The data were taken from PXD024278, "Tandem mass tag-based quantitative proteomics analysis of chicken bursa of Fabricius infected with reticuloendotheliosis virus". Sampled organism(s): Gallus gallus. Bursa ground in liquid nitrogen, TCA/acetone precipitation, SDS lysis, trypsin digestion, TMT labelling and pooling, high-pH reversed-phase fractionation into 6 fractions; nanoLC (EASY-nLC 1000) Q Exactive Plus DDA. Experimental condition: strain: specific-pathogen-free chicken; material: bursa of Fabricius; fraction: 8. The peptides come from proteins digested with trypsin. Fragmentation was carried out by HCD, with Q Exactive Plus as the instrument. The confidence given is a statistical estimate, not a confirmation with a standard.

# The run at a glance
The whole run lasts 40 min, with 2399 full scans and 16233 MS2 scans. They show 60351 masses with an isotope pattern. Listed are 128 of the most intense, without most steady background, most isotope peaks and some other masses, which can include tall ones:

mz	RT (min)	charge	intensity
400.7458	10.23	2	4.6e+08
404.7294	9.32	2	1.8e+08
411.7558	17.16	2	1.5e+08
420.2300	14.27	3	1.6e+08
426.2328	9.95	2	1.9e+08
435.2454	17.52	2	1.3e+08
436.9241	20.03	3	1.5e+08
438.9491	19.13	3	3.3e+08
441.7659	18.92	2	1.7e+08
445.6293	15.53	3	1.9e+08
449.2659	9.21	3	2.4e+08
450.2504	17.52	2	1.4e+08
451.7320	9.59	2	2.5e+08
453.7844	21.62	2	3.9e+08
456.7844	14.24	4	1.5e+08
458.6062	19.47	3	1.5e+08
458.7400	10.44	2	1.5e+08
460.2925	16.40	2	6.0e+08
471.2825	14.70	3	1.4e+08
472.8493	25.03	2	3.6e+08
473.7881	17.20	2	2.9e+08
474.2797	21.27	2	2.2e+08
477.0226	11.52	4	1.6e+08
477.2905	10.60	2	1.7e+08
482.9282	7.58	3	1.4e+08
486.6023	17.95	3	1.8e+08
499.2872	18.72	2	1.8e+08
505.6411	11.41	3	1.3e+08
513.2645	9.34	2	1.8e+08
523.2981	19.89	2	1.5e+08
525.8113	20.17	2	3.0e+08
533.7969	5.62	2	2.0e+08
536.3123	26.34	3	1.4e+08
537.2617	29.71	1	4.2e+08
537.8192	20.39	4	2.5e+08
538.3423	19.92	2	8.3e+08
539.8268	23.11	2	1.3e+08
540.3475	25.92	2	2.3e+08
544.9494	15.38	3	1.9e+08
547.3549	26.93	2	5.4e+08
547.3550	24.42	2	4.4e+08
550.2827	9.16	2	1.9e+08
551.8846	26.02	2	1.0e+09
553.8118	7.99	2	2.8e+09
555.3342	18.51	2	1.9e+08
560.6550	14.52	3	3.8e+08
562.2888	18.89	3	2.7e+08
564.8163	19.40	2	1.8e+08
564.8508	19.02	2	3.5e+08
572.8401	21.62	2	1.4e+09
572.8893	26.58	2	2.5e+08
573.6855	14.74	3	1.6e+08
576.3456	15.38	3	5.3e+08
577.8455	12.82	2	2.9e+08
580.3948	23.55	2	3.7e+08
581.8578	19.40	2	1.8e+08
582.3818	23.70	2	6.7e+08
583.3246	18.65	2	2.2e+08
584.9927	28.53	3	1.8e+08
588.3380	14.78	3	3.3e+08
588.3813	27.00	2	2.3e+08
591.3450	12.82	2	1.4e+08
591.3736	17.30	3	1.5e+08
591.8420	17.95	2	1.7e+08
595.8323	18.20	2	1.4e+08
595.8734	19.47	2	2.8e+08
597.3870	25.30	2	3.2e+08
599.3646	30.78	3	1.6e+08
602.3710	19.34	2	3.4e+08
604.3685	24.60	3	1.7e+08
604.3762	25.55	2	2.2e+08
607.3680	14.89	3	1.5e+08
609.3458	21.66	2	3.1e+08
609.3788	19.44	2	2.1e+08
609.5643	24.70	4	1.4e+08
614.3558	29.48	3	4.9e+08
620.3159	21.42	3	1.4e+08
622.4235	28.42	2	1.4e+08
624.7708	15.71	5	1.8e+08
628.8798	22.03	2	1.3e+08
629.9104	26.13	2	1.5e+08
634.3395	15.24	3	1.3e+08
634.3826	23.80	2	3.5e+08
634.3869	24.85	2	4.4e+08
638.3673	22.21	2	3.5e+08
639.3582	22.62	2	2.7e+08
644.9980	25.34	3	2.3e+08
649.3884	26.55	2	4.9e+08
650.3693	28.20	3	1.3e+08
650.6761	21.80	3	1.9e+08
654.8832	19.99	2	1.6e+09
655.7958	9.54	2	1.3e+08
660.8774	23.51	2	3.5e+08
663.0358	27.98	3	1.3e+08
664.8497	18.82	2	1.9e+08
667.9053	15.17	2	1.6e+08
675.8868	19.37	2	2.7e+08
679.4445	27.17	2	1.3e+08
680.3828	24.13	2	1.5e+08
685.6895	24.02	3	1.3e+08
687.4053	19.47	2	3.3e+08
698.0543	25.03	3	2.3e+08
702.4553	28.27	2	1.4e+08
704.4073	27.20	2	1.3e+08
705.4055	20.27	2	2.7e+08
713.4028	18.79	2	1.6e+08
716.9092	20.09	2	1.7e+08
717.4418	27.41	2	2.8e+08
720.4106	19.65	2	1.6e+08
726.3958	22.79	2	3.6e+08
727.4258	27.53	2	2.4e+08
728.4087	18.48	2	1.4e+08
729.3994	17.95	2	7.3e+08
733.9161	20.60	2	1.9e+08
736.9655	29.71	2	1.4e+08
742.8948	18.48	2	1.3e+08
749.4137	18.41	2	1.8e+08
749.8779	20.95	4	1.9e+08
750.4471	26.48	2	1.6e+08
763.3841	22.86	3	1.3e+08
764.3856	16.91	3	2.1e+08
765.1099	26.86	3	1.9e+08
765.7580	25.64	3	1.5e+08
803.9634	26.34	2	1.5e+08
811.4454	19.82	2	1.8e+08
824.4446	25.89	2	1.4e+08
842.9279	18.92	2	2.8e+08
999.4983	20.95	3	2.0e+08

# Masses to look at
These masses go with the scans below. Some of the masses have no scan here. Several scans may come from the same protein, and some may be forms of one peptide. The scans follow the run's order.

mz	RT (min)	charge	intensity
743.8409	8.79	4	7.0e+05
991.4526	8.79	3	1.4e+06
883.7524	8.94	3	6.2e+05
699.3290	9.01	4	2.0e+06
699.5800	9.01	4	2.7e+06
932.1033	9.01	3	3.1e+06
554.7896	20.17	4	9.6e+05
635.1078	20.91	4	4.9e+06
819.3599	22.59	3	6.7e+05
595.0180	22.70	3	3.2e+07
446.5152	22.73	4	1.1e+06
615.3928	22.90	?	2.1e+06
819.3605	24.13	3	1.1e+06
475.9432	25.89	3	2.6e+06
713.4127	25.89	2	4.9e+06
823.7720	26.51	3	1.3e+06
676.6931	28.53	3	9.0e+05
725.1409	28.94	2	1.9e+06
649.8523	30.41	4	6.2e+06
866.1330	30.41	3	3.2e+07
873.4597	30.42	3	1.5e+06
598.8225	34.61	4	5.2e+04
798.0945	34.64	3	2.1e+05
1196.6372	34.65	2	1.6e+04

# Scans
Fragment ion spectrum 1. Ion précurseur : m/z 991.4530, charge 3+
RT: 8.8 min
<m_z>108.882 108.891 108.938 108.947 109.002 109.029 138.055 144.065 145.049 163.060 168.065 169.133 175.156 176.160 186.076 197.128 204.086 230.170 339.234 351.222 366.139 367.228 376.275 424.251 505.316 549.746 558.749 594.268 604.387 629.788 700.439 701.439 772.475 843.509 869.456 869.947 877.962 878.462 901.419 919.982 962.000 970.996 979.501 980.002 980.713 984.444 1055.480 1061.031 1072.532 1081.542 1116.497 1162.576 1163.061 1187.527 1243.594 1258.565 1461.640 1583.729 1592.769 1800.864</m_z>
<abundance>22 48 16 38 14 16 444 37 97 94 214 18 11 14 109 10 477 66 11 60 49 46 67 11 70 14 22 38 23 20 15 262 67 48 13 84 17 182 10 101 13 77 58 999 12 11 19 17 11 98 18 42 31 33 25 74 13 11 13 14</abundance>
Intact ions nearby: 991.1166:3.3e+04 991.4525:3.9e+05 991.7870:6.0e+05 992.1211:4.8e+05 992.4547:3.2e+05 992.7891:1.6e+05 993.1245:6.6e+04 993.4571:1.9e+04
Candidate sequences:
1) [+229.1629]-HGN[+1216.4229]C[+57.0215]SQAAPVEK[+229.1629]	0.90
Peak annotations:
138.055 HexNAc fragment oxonium
144.065 HexNAc fragment oxonium
168.065 HexNAc-2H2O oxonium
169.133 PV-CO internal
186.076 HexNAc-H2O oxonium
197.128 PV internal
204.086 HexNAc oxonium
230.170 tag ion
339.234 a1
351.222 y4++
366.139 HexHexNAc oxonium
367.228 b1
376.275 y1
424.251 b2
505.316 y2
604.387 y3
701.439 y4
772.475 y5
843.509 y6
878.462 Y0++
980.002 Y1++
984.444 b7
1055.480 b8
1081.542 Y2++
1162.576 Y3++
1243.594 Y4++

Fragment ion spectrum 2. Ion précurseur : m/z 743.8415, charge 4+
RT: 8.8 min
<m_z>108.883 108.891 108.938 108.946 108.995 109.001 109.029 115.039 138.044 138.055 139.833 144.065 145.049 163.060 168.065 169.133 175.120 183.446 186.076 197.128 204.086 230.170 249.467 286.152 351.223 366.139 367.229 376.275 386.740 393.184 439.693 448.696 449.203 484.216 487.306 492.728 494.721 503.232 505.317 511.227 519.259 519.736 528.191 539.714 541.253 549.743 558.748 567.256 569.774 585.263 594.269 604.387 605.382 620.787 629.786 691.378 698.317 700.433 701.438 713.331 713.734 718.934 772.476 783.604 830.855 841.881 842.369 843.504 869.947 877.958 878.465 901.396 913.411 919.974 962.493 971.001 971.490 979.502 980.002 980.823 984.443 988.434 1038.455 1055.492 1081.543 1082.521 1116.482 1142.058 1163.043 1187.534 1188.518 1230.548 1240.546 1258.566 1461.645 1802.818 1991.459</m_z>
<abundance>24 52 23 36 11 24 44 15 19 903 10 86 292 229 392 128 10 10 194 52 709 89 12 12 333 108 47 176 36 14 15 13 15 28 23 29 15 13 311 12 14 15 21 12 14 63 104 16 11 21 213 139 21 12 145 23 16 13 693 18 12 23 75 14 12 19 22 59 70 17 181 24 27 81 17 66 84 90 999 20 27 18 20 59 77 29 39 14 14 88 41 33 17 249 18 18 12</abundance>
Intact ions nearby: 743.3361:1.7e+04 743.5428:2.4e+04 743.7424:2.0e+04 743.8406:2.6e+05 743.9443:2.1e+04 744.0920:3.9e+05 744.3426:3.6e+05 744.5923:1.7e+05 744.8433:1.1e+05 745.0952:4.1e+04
Candidate sequences:
1) [+229.1629]-HGN[+1216.4229]C[+57.0215]SQAAPVEK[+229.1629]	0.90
Peak annotations:
138.055 HexNAc fragment oxonium
144.065 HexNAc fragment oxonium
168.065 HexNAc-2H2O oxonium
169.133 PV-CO internal
186.076 HexNAc-H2O oxonium
197.128 PV internal
204.086 HexNAc oxonium
230.170 tag ion
351.223 y4++
366.139 HexHexNAc oxonium
367.229 b1
376.275 y1
386.740 y5++
393.184 b5++
448.696 b6-NH3++
484.216 b7-NH3++
487.306 y2-H2O
492.728 b7++
505.317 y2
519.736 b8-NH3++
528.191 Hex2HexNAc oxonium
604.387 y3
698.317 b4
701.438 y4
772.476 y5
843.504 y6
878.465 Y0++
913.411 b6
980.002 Y1++
984.443 b7
1038.455 b8-NH3
1055.492 b8
1081.543 Y2++

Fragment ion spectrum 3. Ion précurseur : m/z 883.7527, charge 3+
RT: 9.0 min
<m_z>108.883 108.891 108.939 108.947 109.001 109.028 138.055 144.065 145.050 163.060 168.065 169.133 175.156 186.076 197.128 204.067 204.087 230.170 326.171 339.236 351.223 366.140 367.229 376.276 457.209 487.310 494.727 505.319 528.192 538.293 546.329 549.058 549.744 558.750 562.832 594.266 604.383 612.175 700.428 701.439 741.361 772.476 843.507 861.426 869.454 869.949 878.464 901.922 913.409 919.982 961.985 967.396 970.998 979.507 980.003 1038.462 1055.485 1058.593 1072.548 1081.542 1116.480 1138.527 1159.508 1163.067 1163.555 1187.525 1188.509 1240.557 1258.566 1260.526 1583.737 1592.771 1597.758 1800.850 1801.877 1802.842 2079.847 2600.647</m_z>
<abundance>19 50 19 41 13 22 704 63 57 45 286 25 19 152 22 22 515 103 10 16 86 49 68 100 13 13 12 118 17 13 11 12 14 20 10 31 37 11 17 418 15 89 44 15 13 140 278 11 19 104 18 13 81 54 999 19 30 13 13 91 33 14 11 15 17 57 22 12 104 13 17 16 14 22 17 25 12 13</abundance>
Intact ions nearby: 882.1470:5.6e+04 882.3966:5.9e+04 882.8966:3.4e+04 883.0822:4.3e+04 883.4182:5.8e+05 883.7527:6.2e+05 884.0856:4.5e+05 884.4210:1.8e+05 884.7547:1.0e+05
Candidate sequences:
1) [+229.1629]-HGN[+892.3172]C[+57.0215]SQAAPVEK[+229.1629] picked at isotope +1	0.90
Peak annotations:
138.055 HexNAc fragment oxonium
144.065 HexNAc fragment oxonium
168.065 HexNAc-2H2O oxonium
169.133 PV-CO internal
186.076 HexNAc-H2O oxonium
197.128 PV internal
204.087 HexNAc oxonium
230.170 tag ion
326.171 PVE internal
339.236 a1
351.223 y4++
366.140 HexHexNAc oxonium
367.229 b1
376.276 y1
457.209 b6++
487.310 y2-H2O
505.319 y2
528.192 Hex2HexNAc oxonium
538.293 b3
604.383 y3
701.439 y4
772.476 y5
843.507 y6
878.464 Y0++
913.409 b6
980.003 Y1++
1038.462 b8-NH3
1055.485 b8
1058.593 y8
1081.542 Y2++

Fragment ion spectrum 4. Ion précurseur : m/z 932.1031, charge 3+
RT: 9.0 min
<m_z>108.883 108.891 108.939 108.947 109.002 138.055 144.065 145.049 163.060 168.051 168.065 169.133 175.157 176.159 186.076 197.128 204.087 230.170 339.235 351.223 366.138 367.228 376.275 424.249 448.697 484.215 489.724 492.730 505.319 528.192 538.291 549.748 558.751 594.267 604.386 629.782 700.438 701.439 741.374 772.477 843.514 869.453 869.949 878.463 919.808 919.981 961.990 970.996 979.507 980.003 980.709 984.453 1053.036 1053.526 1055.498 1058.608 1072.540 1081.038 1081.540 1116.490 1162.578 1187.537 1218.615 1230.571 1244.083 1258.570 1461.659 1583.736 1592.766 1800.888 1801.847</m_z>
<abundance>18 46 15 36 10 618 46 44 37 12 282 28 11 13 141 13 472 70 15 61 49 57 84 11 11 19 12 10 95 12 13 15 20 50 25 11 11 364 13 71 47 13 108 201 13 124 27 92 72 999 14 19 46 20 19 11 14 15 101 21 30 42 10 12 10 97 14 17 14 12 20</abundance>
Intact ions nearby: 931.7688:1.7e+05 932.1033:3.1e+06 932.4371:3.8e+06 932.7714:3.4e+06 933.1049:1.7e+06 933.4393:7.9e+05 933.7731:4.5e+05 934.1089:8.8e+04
Candidate sequences:
1) [+229.1629]-HGN[+1038.3751]C[+57.0215]SQAAPVEK[+229.1629]	0.90
Peak annotations:
138.055 HexNAc fragment oxonium
144.065 HexNAc fragment oxonium
168.065 HexNAc-2H2O oxonium
169.133 PV-CO internal
186.076 HexNAc-H2O oxonium
197.128 PV internal
204.087 HexNAc oxonium
230.170 tag ion
339.235 a1
351.223 y4++
366.138 HexHexNAc oxonium
367.228 b1
376.275 y1
424.249 b2
448.697 b6-NH3++
484.215 b7-NH3++
492.730 b7++
505.319 y2
528.192 Hex2HexNAc oxonium
538.291 b3
604.386 y3
701.439 y4
772.477 y5
843.514 y6
878.463 Y0++
980.003 Y1++
984.453 b7
1053.036 Y1+Fuc++
1055.498 b8
1058.608 y8
1081.540 Y2++
1162.578 Y3++

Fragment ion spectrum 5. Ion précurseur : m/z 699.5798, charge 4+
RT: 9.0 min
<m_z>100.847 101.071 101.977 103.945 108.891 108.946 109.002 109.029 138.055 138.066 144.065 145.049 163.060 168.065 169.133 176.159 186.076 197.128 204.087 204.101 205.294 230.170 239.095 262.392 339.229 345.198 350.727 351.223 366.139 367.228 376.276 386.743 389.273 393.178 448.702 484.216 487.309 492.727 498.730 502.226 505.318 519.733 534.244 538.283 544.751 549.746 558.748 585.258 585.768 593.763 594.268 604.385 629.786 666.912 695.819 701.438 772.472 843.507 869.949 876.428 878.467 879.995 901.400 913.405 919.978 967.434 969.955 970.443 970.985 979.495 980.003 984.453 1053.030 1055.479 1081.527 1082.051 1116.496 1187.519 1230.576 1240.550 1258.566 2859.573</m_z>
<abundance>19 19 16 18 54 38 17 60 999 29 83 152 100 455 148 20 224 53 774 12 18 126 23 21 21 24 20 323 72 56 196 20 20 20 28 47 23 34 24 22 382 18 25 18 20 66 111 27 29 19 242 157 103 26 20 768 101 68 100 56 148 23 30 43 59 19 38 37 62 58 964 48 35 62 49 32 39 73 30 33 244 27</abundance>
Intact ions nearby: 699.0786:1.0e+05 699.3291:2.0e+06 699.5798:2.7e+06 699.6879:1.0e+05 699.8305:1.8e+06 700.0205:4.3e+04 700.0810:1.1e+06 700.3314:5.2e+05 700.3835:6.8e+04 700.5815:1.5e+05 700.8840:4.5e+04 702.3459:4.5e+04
Candidate sequences:
1) [+229.1629]-HGN[+1038.3751]C[+57.0215]SQAAPVEK[+229.1629] picked at isotope +1	0.90
Peak annotations:
101.071 imm Q
138.055 HexNAc fragment oxonium
144.065 HexNAc fragment oxonium
168.065 HexNAc-2H2O oxonium
169.133 PV-CO internal
186.076 HexNAc-H2O oxonium
197.128 PV internal
204.087 HexNAc oxonium
230.170 tag ion
339.229 a1
351.223 y4++
366.139 HexHexNAc oxonium
367.228 b1
376.276 y1
386.743 y5++
393.178 b5++
448.702 b6-NH3++
484.216 b7-NH3++
487.309 y2-H2O
492.727 b7++
505.318 y2
519.733 b8-NH3++
538.283 b3
604.385 y3
701.438 y4
772.472 y5
843.507 y6
878.467 Y0++
913.405 b6
967.434 b7-NH3
980.003 Y1++
984.453 b7
1053.030 Y1+Fuc++
1055.479 b8
1081.527 Y2++

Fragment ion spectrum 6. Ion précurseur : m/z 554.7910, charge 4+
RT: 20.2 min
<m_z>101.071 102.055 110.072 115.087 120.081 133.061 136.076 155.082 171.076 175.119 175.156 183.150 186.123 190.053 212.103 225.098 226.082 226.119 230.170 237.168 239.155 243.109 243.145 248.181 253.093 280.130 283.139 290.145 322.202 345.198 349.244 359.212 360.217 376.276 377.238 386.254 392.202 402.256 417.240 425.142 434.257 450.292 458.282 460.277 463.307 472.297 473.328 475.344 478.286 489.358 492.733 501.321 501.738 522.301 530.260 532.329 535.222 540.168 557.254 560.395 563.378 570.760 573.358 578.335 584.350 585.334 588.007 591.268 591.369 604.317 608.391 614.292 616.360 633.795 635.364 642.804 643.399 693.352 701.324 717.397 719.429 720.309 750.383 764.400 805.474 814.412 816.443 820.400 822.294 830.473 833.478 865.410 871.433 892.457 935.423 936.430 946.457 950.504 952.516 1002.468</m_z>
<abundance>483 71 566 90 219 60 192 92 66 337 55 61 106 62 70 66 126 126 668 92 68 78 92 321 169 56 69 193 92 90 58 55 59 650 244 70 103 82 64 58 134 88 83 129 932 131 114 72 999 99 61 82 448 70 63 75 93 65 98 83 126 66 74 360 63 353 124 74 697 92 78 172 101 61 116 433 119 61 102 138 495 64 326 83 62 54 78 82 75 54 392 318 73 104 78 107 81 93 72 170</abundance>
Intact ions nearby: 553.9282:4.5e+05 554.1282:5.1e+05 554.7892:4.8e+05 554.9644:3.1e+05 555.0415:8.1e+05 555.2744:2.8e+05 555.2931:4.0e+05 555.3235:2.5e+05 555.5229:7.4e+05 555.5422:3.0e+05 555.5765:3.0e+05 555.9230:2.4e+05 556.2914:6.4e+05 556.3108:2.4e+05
Candidate sequences:
1) [+229.1629]-FTIQNVGPQHDGDN[+0.9840]SK[+229.1629]	0.99
Peak annotations:
101.071 imm Q
110.072 imm H
120.081 imm F
155.082 GP internal
225.098 HD-CO internal
226.119 PQ internal
230.170 tag ion
243.109 QN internal
253.093 HD internal
283.139 GPQ internal
349.244 a1
376.276 y1
377.238 b1
425.142 HDGD internal
450.292 a2
460.277 b2-H2O
463.307 y2
478.286 b2
492.733 y7-H2O++
501.738 y7++
535.222 PQHDG internal
557.254 y8-NH3++
563.378 a3
573.358 b3-H2O
578.335 y3
591.369 b3
614.292 y9++
633.795 y10-H2O++
642.804 y10++
719.429 b4
750.383 y5
805.474 a5
816.443 b5-NH3
833.478 b5
865.410 y6
1002.468 y7

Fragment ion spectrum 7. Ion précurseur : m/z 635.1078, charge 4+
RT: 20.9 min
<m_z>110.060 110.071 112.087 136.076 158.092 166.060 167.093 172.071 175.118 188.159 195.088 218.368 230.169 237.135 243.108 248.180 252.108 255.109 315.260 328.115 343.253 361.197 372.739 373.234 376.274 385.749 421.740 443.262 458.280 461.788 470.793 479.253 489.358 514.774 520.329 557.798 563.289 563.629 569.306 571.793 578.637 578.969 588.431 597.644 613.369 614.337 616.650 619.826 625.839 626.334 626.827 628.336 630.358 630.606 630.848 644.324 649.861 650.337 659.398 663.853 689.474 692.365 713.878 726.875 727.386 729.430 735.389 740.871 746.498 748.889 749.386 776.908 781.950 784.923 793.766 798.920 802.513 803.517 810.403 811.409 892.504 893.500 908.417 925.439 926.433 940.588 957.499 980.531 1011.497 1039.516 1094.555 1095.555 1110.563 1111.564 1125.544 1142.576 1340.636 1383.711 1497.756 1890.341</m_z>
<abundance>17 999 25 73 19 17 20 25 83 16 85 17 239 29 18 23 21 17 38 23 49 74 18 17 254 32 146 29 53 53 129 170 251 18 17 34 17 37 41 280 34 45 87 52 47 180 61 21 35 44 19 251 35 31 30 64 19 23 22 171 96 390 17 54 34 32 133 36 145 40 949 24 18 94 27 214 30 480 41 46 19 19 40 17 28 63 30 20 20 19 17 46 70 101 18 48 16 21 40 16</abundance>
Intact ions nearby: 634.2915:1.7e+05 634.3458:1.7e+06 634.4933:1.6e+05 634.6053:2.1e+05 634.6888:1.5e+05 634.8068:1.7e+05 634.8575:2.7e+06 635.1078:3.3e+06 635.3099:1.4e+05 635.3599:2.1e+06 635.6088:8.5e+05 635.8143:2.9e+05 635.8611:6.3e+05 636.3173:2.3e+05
Candidate sequences:
1) [+229.1629]-IMRPDDANIAGNVHGGTVLK[+229.1629] picked at isotope +1	0.99
Peak annotations:
110.071 imm H
112.087 imm R-NH3
167.093 HG-CO internal
172.071 GN internal
195.088 HG internal
230.169 tag ion
237.135 VH internal
243.108 AGN internal
252.108 HGG internal
315.260 a1
328.115 PDD internal
343.253 b1
376.274 y1
421.740 b5++
461.788 y7-H2O++
470.793 y7++
479.253 b6++
489.358 y2
514.774 b7++
520.329 y8++
571.793 b8++
578.637 b14+++
578.969 b14+++ M+1
588.431 y3
597.644 b15+++
613.369 b3-NH3
616.650 b16+++
619.826 b9-NH3++
628.336 b9++
630.358 p-H2O++++
630.606 p-NH3++++
650.337 b17+++
663.853 b10++
689.474 y4
692.365 b11++
740.871 b12-NH3++
746.498 y5
749.386 b12++
781.950 y14-NH3++
798.920 b13++
803.517 y6
957.499 b6
1125.544 b8-NH3
1142.576 b8
1383.711 b11
1497.756 b12

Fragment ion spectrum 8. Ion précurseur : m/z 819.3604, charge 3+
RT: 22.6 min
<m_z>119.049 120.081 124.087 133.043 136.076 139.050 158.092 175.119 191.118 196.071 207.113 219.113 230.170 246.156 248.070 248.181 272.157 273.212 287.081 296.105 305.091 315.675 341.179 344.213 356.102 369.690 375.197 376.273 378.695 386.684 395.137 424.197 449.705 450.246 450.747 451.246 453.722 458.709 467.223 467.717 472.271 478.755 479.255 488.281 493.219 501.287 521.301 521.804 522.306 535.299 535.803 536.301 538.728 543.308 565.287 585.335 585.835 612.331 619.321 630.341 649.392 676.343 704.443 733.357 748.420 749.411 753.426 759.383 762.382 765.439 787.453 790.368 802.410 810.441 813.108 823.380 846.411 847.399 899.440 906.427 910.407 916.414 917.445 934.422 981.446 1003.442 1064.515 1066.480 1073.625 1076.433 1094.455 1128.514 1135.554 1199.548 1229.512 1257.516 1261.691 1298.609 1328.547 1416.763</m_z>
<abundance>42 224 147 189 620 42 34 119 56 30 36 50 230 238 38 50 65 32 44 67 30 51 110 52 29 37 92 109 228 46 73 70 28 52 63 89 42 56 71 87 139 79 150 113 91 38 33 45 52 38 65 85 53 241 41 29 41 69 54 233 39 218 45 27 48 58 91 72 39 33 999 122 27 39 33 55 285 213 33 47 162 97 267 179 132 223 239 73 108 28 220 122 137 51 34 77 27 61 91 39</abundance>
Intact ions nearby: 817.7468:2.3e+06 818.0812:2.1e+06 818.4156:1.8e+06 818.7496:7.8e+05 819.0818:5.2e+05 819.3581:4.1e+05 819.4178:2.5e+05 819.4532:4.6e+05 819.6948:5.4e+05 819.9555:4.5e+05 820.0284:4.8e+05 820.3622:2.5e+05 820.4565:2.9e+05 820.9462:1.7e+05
Candidate sequences:
1) [+229.1629]-NQASC[+57.0215]GSC[+57.0215]YAFASM[+15.9949]GMLEAR	0.99
Peak annotations:
120.081 imm F
133.043 imm C(cam)
136.076 imm Y
158.092 y1-NH3
175.119 y1
230.170 tag ion
246.156 y2
287.081 SC[+57.0215]G-H2O internal
305.091 SC[+57.0215]G internal
344.213 b1
375.197 y3
395.137 C[+57.0215]YA internal
472.271 b2
488.281 y4
543.308 b3
612.331 b4-H2O
619.321 y5
630.341 b4
676.343 y6
759.383 y7-CH4SO
790.368 b5
823.380 y7
846.411 y8-CH4SO
847.399 b6
906.427 a7
910.407 y8
916.414 b7-H2O
917.445 y9-CH4SO
934.422 b7
981.446 y9
1064.515 y10-CH4SO
1076.433 b8-H2O
1094.455 b8
1128.514 y10
1135.554 y11-CH4SO
1199.548 y11
1229.512 a9
1257.516 b9
1298.609 y12-CH4SO
1328.547 b10

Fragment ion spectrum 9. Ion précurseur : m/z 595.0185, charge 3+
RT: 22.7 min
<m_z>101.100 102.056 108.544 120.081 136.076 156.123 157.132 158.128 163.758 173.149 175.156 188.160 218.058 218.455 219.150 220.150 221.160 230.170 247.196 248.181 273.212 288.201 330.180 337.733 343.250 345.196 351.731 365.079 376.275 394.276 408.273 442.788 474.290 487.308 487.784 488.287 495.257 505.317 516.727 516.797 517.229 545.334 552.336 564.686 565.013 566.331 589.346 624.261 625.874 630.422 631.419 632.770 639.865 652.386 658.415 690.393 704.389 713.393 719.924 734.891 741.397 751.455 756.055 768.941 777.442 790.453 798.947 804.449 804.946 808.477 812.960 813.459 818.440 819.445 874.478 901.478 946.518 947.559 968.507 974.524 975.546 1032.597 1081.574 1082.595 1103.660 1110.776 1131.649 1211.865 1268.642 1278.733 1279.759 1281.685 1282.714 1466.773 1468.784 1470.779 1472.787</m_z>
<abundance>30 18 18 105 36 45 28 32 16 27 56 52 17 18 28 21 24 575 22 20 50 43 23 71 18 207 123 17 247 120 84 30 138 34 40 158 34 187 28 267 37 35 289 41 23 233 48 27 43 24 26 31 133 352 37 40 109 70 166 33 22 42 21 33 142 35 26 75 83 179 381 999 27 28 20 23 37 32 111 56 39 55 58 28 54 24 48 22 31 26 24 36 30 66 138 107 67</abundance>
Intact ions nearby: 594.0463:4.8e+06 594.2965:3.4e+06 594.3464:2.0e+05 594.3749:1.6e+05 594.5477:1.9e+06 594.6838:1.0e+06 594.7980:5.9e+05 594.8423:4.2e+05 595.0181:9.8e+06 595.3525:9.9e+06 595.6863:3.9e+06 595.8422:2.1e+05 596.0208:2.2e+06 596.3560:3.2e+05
Candidate sequences:
1) [+229.1629]-DK[+229.1629]LC[+57.0215]GVFEK[+229.1629]	0.99
Peak annotations:
102.056 imm E
120.081 imm F
230.170 tag ion
345.196 b1
351.731 b2++
376.275 y1
408.273 b3++
487.308 y2-H2O
488.287 b4++
505.317 y2
516.797 b5++
566.331 b6++
589.346 p-NH3+++
639.865 b7++
652.386 y3
704.389 b8++
719.924 y8++
751.455 y4
808.477 y5
968.507 y6
1032.597 b5
1103.660 a6
1131.649 b6
1278.733 b7

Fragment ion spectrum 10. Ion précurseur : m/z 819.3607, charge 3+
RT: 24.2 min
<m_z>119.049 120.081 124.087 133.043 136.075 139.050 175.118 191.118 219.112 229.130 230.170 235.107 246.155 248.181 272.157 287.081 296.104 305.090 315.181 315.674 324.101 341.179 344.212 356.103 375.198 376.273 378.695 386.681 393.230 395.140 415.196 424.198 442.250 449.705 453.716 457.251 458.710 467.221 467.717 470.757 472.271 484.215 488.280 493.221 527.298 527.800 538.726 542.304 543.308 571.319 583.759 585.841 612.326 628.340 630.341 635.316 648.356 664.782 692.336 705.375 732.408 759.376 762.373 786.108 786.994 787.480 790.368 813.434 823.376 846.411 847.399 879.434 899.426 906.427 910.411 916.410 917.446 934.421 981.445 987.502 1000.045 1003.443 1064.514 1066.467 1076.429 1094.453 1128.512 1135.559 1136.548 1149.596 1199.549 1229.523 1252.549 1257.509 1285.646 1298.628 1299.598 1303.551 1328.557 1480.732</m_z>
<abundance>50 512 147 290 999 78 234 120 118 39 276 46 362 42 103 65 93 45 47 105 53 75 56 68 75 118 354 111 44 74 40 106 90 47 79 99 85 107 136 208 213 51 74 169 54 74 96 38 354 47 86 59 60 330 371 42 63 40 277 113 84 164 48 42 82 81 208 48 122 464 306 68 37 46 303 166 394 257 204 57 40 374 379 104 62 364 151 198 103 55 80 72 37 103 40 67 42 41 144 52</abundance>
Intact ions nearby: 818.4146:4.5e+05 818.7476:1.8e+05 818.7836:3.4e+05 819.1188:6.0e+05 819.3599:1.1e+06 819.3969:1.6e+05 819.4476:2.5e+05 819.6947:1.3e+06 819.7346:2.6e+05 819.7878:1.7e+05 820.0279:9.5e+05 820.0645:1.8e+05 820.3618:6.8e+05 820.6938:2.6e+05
The same precursor as scan 8, but 2 min later. A modification may sit on another residue here, which would move the fragments between the two sites. Recurring here: scan 8's y2, y3, y4, y7, y8, y9, y10 and y11.
Candidate sequences:
1) [+229.1629]-NQASC[+57.0215]GSC[+57.0215]YAFASMGM[+15.9949]LEAR	0.99
Peak annotations:
120.081 imm F
133.043 imm C(cam)
136.075 imm Y
175.118 y1
191.118 AF-CO internal
219.112 AF internal
229.130 y2-NH3
230.170 tag ion
235.107 YA internal
246.155 y2
287.081 SC[+57.0215]G-H2O internal
296.104 C[+57.0215]Y-CO internal
305.090 SC[+57.0215]G internal
324.101 C[+57.0215]Y internal
344.212 b1
375.198 y3
395.140 C[+57.0215]YA internal
472.271 b2
488.280 y4
543.308 b3
571.319 y5-CH4SO
612.326 b4-H2O
628.340 y6-CH4SO
630.341 b4
635.316 y5
692.336 y6
759.376 y7-CH4SO
762.373 a5
790.368 b5
823.376 y7
846.411 y8-CH4SO
847.399 b6
906.427 a7
910.411 y8
916.410 b7-H2O
917.446 y9-CH4SO
934.421 b7
981.445 y9
1064.514 y10-CH4SO
1094.453 b8
1128.512 y10
1135.559 y11-CH4SO
1199.549 y11
1229.523 a9
1257.509 b9
1328.557 b10

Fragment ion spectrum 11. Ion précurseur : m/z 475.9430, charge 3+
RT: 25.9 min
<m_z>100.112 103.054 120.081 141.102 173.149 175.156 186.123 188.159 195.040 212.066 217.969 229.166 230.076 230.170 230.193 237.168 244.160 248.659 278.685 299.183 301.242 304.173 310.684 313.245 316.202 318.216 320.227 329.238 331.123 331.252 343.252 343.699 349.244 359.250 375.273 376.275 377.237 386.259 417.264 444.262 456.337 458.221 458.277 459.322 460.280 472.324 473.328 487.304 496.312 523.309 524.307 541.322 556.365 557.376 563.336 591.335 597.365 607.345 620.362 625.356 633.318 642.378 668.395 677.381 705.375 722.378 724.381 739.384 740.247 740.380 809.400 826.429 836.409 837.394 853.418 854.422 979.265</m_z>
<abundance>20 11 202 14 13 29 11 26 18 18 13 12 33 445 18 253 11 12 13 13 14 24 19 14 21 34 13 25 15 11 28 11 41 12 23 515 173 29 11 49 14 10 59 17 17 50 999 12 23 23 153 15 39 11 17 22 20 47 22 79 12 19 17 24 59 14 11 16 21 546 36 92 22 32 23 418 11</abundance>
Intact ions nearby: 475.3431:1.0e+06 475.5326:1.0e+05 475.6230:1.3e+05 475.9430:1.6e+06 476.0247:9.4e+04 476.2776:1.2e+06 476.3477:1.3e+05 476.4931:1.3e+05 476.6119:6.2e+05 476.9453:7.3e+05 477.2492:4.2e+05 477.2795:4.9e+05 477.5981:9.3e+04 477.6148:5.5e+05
Candidate sequences:
1) [+229.1629]-FFTDNVPK[+229.1629]	0.99
Peak annotations:
120.081 imm F
230.076 DN internal
230.170 tag ion
237.168 y2++
331.123 TDN internal
349.244 a1
359.250 y1-NH3
376.275 y1
377.237 b1
473.328 y2
496.312 a2
524.307 b2
597.365 a3
607.345 b3-H2O
625.356 b3
740.380 b4
826.429 a5
836.409 b5-H2O
837.394 b5-NH3
854.422 b5

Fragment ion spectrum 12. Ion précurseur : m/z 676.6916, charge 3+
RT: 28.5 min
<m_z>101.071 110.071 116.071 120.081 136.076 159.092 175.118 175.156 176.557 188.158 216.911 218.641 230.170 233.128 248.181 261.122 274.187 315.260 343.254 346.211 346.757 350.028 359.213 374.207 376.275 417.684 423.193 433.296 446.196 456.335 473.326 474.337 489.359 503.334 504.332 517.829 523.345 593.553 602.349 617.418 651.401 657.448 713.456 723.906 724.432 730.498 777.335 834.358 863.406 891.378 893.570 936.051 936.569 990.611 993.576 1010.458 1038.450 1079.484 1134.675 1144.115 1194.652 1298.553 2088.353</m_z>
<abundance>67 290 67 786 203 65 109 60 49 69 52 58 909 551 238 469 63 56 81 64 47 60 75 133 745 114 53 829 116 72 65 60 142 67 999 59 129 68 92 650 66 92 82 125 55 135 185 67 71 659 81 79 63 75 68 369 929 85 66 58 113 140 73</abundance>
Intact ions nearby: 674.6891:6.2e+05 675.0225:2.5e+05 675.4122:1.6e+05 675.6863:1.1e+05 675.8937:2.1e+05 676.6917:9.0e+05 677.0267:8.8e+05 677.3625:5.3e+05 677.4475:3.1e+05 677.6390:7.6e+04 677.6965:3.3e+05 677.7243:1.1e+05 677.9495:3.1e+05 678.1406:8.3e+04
Candidate sequences:
1) [+229.1629]-SQGC[+57.0215]DGGFPYLIAGK[+229.1629]	0.99
Peak annotations:
101.071 imm Q
120.081 imm F
136.076 imm Y
230.170 tag ion
233.128 PY-CO internal
261.122 PY internal
374.207 PYL internal
376.275 y1
433.296 y2
504.332 y3
617.418 y4
730.498 y5
777.335 b5
834.358 b6
891.378 b7
893.570 y6
990.611 y7
1010.458 a8
1038.450 b8
1298.553 b10

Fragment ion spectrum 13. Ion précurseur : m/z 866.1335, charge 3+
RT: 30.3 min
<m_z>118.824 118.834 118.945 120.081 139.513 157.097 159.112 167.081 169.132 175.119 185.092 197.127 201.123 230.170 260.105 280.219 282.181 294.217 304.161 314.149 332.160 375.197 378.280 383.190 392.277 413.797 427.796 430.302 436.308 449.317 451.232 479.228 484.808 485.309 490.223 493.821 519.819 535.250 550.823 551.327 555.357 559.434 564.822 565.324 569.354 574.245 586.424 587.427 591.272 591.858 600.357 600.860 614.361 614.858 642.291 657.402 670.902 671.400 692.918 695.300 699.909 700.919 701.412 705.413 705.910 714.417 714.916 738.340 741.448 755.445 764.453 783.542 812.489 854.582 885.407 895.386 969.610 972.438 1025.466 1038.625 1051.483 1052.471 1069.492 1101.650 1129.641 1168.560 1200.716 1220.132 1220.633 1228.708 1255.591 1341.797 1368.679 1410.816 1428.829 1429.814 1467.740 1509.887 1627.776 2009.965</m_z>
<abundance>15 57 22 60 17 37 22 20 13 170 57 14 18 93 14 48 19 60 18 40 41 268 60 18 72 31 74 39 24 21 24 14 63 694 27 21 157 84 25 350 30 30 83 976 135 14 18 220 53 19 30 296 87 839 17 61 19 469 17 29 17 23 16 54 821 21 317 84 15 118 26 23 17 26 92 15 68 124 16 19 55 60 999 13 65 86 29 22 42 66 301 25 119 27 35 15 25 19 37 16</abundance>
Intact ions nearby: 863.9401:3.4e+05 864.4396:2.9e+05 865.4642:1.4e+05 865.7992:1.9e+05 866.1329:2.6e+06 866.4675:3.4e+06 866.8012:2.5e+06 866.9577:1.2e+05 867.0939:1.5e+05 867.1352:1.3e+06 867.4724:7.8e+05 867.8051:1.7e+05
Candidate sequences:
1) [+229.1629]-K[+229.1629]PVADC[+57.0215]VISVPSFFTDAER	0.99
Peak annotations:
120.081 imm F
157.097 PS-CO internal
167.081 PS-H2O internal
169.132 PV-CO internal
175.119 y1
185.092 PS internal
197.127 PV internal
201.123 IS internal
230.170 tag ion
260.105 C[+57.0215]V internal
294.217 b1++
304.161 y2
314.149 PSF-H2O internal
332.160 PSF internal
375.197 y3
383.190 PVAD internal
392.277 b3++
427.796 b4++
479.228 PSFF internal
485.309 b5++
490.223 y4
535.250 y9++
559.434 a1
565.324 b6++
574.245 y5-NH3
587.427 b1
591.272 y5
614.858 b7++
642.291 PVADC[+57.0215]V internal
671.400 b8++
695.300 PSFFTD internal
705.910 b9-H2O++
714.916 b9++
738.340 y6
755.445 b10-H2O++
764.453 b10++
783.542 b3
854.582 b4
885.407 y7
969.610 b5
972.438 y8
1051.483 y9-H2O
1052.471 y9-NH3
1069.492 y9
1101.650 a6
1129.641 b6
1168.560 y10
1200.716 a7
1228.708 b7
1255.591 y11
1341.797 b8
1368.679 y12
1410.816 b9-H2O
1428.829 b9
1467.740 y13
1509.887 b10-H2O
1627.776 y14
2009.965 y18

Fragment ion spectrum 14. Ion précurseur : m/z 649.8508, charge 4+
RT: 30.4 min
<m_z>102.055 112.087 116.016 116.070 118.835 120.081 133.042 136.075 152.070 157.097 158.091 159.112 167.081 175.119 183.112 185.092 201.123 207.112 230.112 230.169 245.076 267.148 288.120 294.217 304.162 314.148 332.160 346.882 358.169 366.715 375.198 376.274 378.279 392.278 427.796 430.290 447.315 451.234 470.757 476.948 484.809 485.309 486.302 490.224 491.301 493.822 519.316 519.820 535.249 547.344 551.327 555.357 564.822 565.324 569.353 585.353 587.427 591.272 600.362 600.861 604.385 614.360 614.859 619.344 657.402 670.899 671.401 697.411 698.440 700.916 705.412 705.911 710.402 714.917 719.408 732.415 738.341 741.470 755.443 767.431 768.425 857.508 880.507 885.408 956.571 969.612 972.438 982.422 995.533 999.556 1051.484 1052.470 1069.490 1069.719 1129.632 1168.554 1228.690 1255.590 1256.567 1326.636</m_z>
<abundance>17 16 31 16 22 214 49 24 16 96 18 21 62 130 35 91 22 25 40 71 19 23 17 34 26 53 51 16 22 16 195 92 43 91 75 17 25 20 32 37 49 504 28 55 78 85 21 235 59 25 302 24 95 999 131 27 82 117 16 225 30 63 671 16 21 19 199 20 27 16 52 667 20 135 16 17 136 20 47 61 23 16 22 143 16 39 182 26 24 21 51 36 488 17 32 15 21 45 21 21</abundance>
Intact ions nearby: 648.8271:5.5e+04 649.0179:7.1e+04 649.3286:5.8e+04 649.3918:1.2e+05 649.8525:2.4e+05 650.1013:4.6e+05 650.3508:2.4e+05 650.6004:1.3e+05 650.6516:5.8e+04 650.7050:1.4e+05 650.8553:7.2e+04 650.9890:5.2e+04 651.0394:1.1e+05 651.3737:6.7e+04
The same neutral mass as scan 13, in a different charge state and at about the same time. The peaks in common include that scan's y5, y6, y7, y8, y9, y9++, y10 and y11.
Candidate sequences:
1) [+229.1629]-K[+229.1629]PVADC[+57.0215]VISVPSFFTDAER	0.99
Peak annotations:
102.055 imm E
112.087 imm R-NH3
120.081 imm F
133.042 imm C(cam)
157.097 PS-CO internal
158.091 y1-NH3
167.081 PS-H2O internal
175.119 y1
183.112 IS-H2O internal
185.092 PS internal
201.123 IS internal
230.169 tag ion
288.120 TDA internal
294.217 b1++
304.162 y2
314.148 PSF-H2O internal
332.160 PSF internal
358.169 y3-NH3
375.198 y3
392.278 b3++
427.796 b4++
485.309 b5++
490.224 y4
535.249 y9++
565.324 b6++
587.427 b1
591.272 y5
614.859 b7++
671.401 b8++
705.911 b9-H2O++
714.917 b9++
738.341 y6
755.443 b10-H2O++
885.408 y7
969.612 b5
972.438 y8
1051.484 y9-H2O
1052.470 y9-NH3
1069.490 y9
1129.632 b6
1168.554 y10
1255.590 y11

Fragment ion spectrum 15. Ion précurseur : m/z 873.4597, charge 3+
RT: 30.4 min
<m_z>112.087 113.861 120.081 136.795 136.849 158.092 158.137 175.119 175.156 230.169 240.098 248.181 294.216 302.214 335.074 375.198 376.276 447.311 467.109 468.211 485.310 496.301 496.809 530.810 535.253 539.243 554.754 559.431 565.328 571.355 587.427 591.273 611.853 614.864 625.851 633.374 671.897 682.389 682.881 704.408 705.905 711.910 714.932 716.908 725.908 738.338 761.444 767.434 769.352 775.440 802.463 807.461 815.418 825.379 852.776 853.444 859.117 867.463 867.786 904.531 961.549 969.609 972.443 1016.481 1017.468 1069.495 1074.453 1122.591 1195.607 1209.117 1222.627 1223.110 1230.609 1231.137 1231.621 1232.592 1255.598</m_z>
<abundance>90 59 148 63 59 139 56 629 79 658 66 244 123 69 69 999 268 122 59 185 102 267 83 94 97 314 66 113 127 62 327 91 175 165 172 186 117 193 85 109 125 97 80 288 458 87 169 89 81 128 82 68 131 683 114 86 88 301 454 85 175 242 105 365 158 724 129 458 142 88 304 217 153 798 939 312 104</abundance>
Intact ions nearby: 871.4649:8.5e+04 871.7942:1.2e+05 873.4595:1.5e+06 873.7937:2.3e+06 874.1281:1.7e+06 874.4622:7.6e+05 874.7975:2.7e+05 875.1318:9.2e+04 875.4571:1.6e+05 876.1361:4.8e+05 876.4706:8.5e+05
Candidate sequences: unknown

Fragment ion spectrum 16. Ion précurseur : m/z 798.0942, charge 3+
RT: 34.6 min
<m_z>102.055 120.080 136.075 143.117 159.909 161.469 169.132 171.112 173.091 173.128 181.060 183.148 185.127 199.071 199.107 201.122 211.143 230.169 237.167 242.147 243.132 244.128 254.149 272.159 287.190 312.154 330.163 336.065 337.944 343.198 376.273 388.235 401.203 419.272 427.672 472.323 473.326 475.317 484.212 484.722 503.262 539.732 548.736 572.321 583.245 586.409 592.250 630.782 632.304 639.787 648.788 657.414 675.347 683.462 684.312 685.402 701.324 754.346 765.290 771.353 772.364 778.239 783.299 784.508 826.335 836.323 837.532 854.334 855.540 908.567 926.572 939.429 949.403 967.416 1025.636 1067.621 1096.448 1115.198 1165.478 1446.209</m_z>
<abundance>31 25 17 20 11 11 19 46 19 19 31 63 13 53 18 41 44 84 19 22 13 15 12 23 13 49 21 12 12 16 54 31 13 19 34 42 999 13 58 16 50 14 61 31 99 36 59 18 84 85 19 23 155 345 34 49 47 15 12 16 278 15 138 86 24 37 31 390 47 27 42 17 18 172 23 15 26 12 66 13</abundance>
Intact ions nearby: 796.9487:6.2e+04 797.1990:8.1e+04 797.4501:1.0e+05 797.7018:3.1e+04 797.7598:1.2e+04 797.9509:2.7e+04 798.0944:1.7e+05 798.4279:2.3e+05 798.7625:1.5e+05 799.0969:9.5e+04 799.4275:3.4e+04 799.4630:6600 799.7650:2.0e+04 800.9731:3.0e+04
Candidate sequences:
1) [+229.1629]-GTDEC[+47.9847]AIESIAVAATPIPK[+229.1629]	0.90
Peak annotations:
102.055 imm E
143.117 AV-CO internal
171.112 AV internal
173.091 AT internal
173.128 SI-CO internal
183.148 PI-CO internal
185.127 AI internal
199.107 TP internal
201.122 SI internal
211.143 PI internal
230.169 tag ion
237.167 y2++
242.147 AVA internal
243.132 IE internal
244.128 AAT internal
254.149 SIA-H2O internal
272.159 SIA internal
287.190 b1
312.154 IES-H2O internal
330.163 IES internal
343.198 VAAT internal
376.273 y1
388.235 b2
401.203 AIES internal
419.272 y6-H2O++
473.326 y2
503.262 b3
586.409 y3
632.304 b4
683.462 y4
765.290 b5-H2O
783.299 b5
784.508 y5
826.335 a6
836.323 b6-H2O
837.532 y6-H2O
854.334 b6
855.540 y6
908.567 y7-H2O
926.572 y7
939.429 a7
949.403 b7-H2O
967.416 b7
1025.636 y8
1096.448 b8
1165.478 b9-H2O

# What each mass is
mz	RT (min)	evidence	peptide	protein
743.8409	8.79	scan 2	[+229.1629]-HGN[+1216.4229]C[+57.0215]SQAAPVEK[+229.1629]	CTSC
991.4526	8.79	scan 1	[+229.1629]-HGN[+1216.4229]C[+57.0215]SQAAPVEK[+229.1629]	CTSC
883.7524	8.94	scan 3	[+229.1629]-HGN[+892.3172]C[+57.0215]SQAAPVEK[+229.1629] picked at isotope +1	CTSC
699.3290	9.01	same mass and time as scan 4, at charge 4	[+229.1629]-HGN[+1038.3751]C[+57.0215]SQAAPVEK[+229.1629]	CTSC
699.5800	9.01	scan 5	[+229.1629]-HGN[+1038.3751]C[+57.0215]SQAAPVEK[+229.1629] picked at isotope +1	CTSC
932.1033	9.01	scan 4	[+229.1629]-HGN[+1038.3751]C[+57.0215]SQAAPVEK[+229.1629]	CTSC
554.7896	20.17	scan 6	[+229.1629]-FTIQNVGPQHDGDN[+0.9840]SK[+229.1629]	HSPA4L
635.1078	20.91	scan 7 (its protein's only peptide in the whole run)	[+229.1629]-IMRPDDANIAGNVHGGTVLK[+229.1629] picked at isotope +1	ACOT7 (rests on one peptide)
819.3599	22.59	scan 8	[+229.1629]-NQASC[+57.0215]GSC[+57.0215]YAFASM[+15.9949]GMLEAR	CTSC
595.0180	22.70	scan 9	[+229.1629]-DK[+229.1629]LC[+57.0215]GVFEK[+229.1629]	HSPA4L
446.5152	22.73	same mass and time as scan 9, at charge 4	[+229.1629]-DK[+229.1629]LC[+57.0215]GVFEK[+229.1629]	HSPA4L
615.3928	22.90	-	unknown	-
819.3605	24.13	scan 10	[+229.1629]-NQASC[+57.0215]GSC[+57.0215]YAFASMGM[+15.9949]LEAR	CTSC
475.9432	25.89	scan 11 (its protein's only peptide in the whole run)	[+229.1629]-FFTDNVPK[+229.1629]	MMS19 (rests on one peptide)
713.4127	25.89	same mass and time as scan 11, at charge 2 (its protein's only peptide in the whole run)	[+229.1629]-FFTDNVPK[+229.1629]	MMS19 (rests on one peptide)
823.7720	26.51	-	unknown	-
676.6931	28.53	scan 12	[+229.1629]-SQGC[+57.0215]DGGFPYLIAGK[+229.1629]	CTSC
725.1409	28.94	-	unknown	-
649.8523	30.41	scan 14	[+229.1629]-K[+229.1629]PVADC[+57.0215]VISVPSFFTDAER	HSPA4L
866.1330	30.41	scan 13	[+229.1629]-K[+229.1629]PVADC[+57.0215]VISVPSFFTDAER	HSPA4L
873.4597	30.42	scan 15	unknown	-
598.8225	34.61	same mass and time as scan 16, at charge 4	[+229.1629]-GTDEC[+47.9847]AIESIAVAATPIPK[+229.1629]	CTSC
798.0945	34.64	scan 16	[+229.1629]-GTDEC[+47.9847]AIESIAVAATPIPK[+229.1629]	CTSC
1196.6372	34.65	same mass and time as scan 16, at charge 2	[+229.1629]-GTDEC[+47.9847]AIESIAVAATPIPK[+229.1629]	CTSC

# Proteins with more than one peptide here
- Scans 1, 2, 3, 4, 5, 8, 10, 12 and 16: 4 peptides of Dipeptidyl peptidase 1 (CTSC, A0A8V0XNR7). These scans cover residues 48-59, 248-267, 292-306 and 441-459 of its 460 residues.
- Scans 6, 9, 13 and 14: 3 peptides of Heat shock 70 kDa protein 4L (HSPA4L, F1NC26). These scans cover residues 135-153, 462-477 and 636-644 of its 843 residues.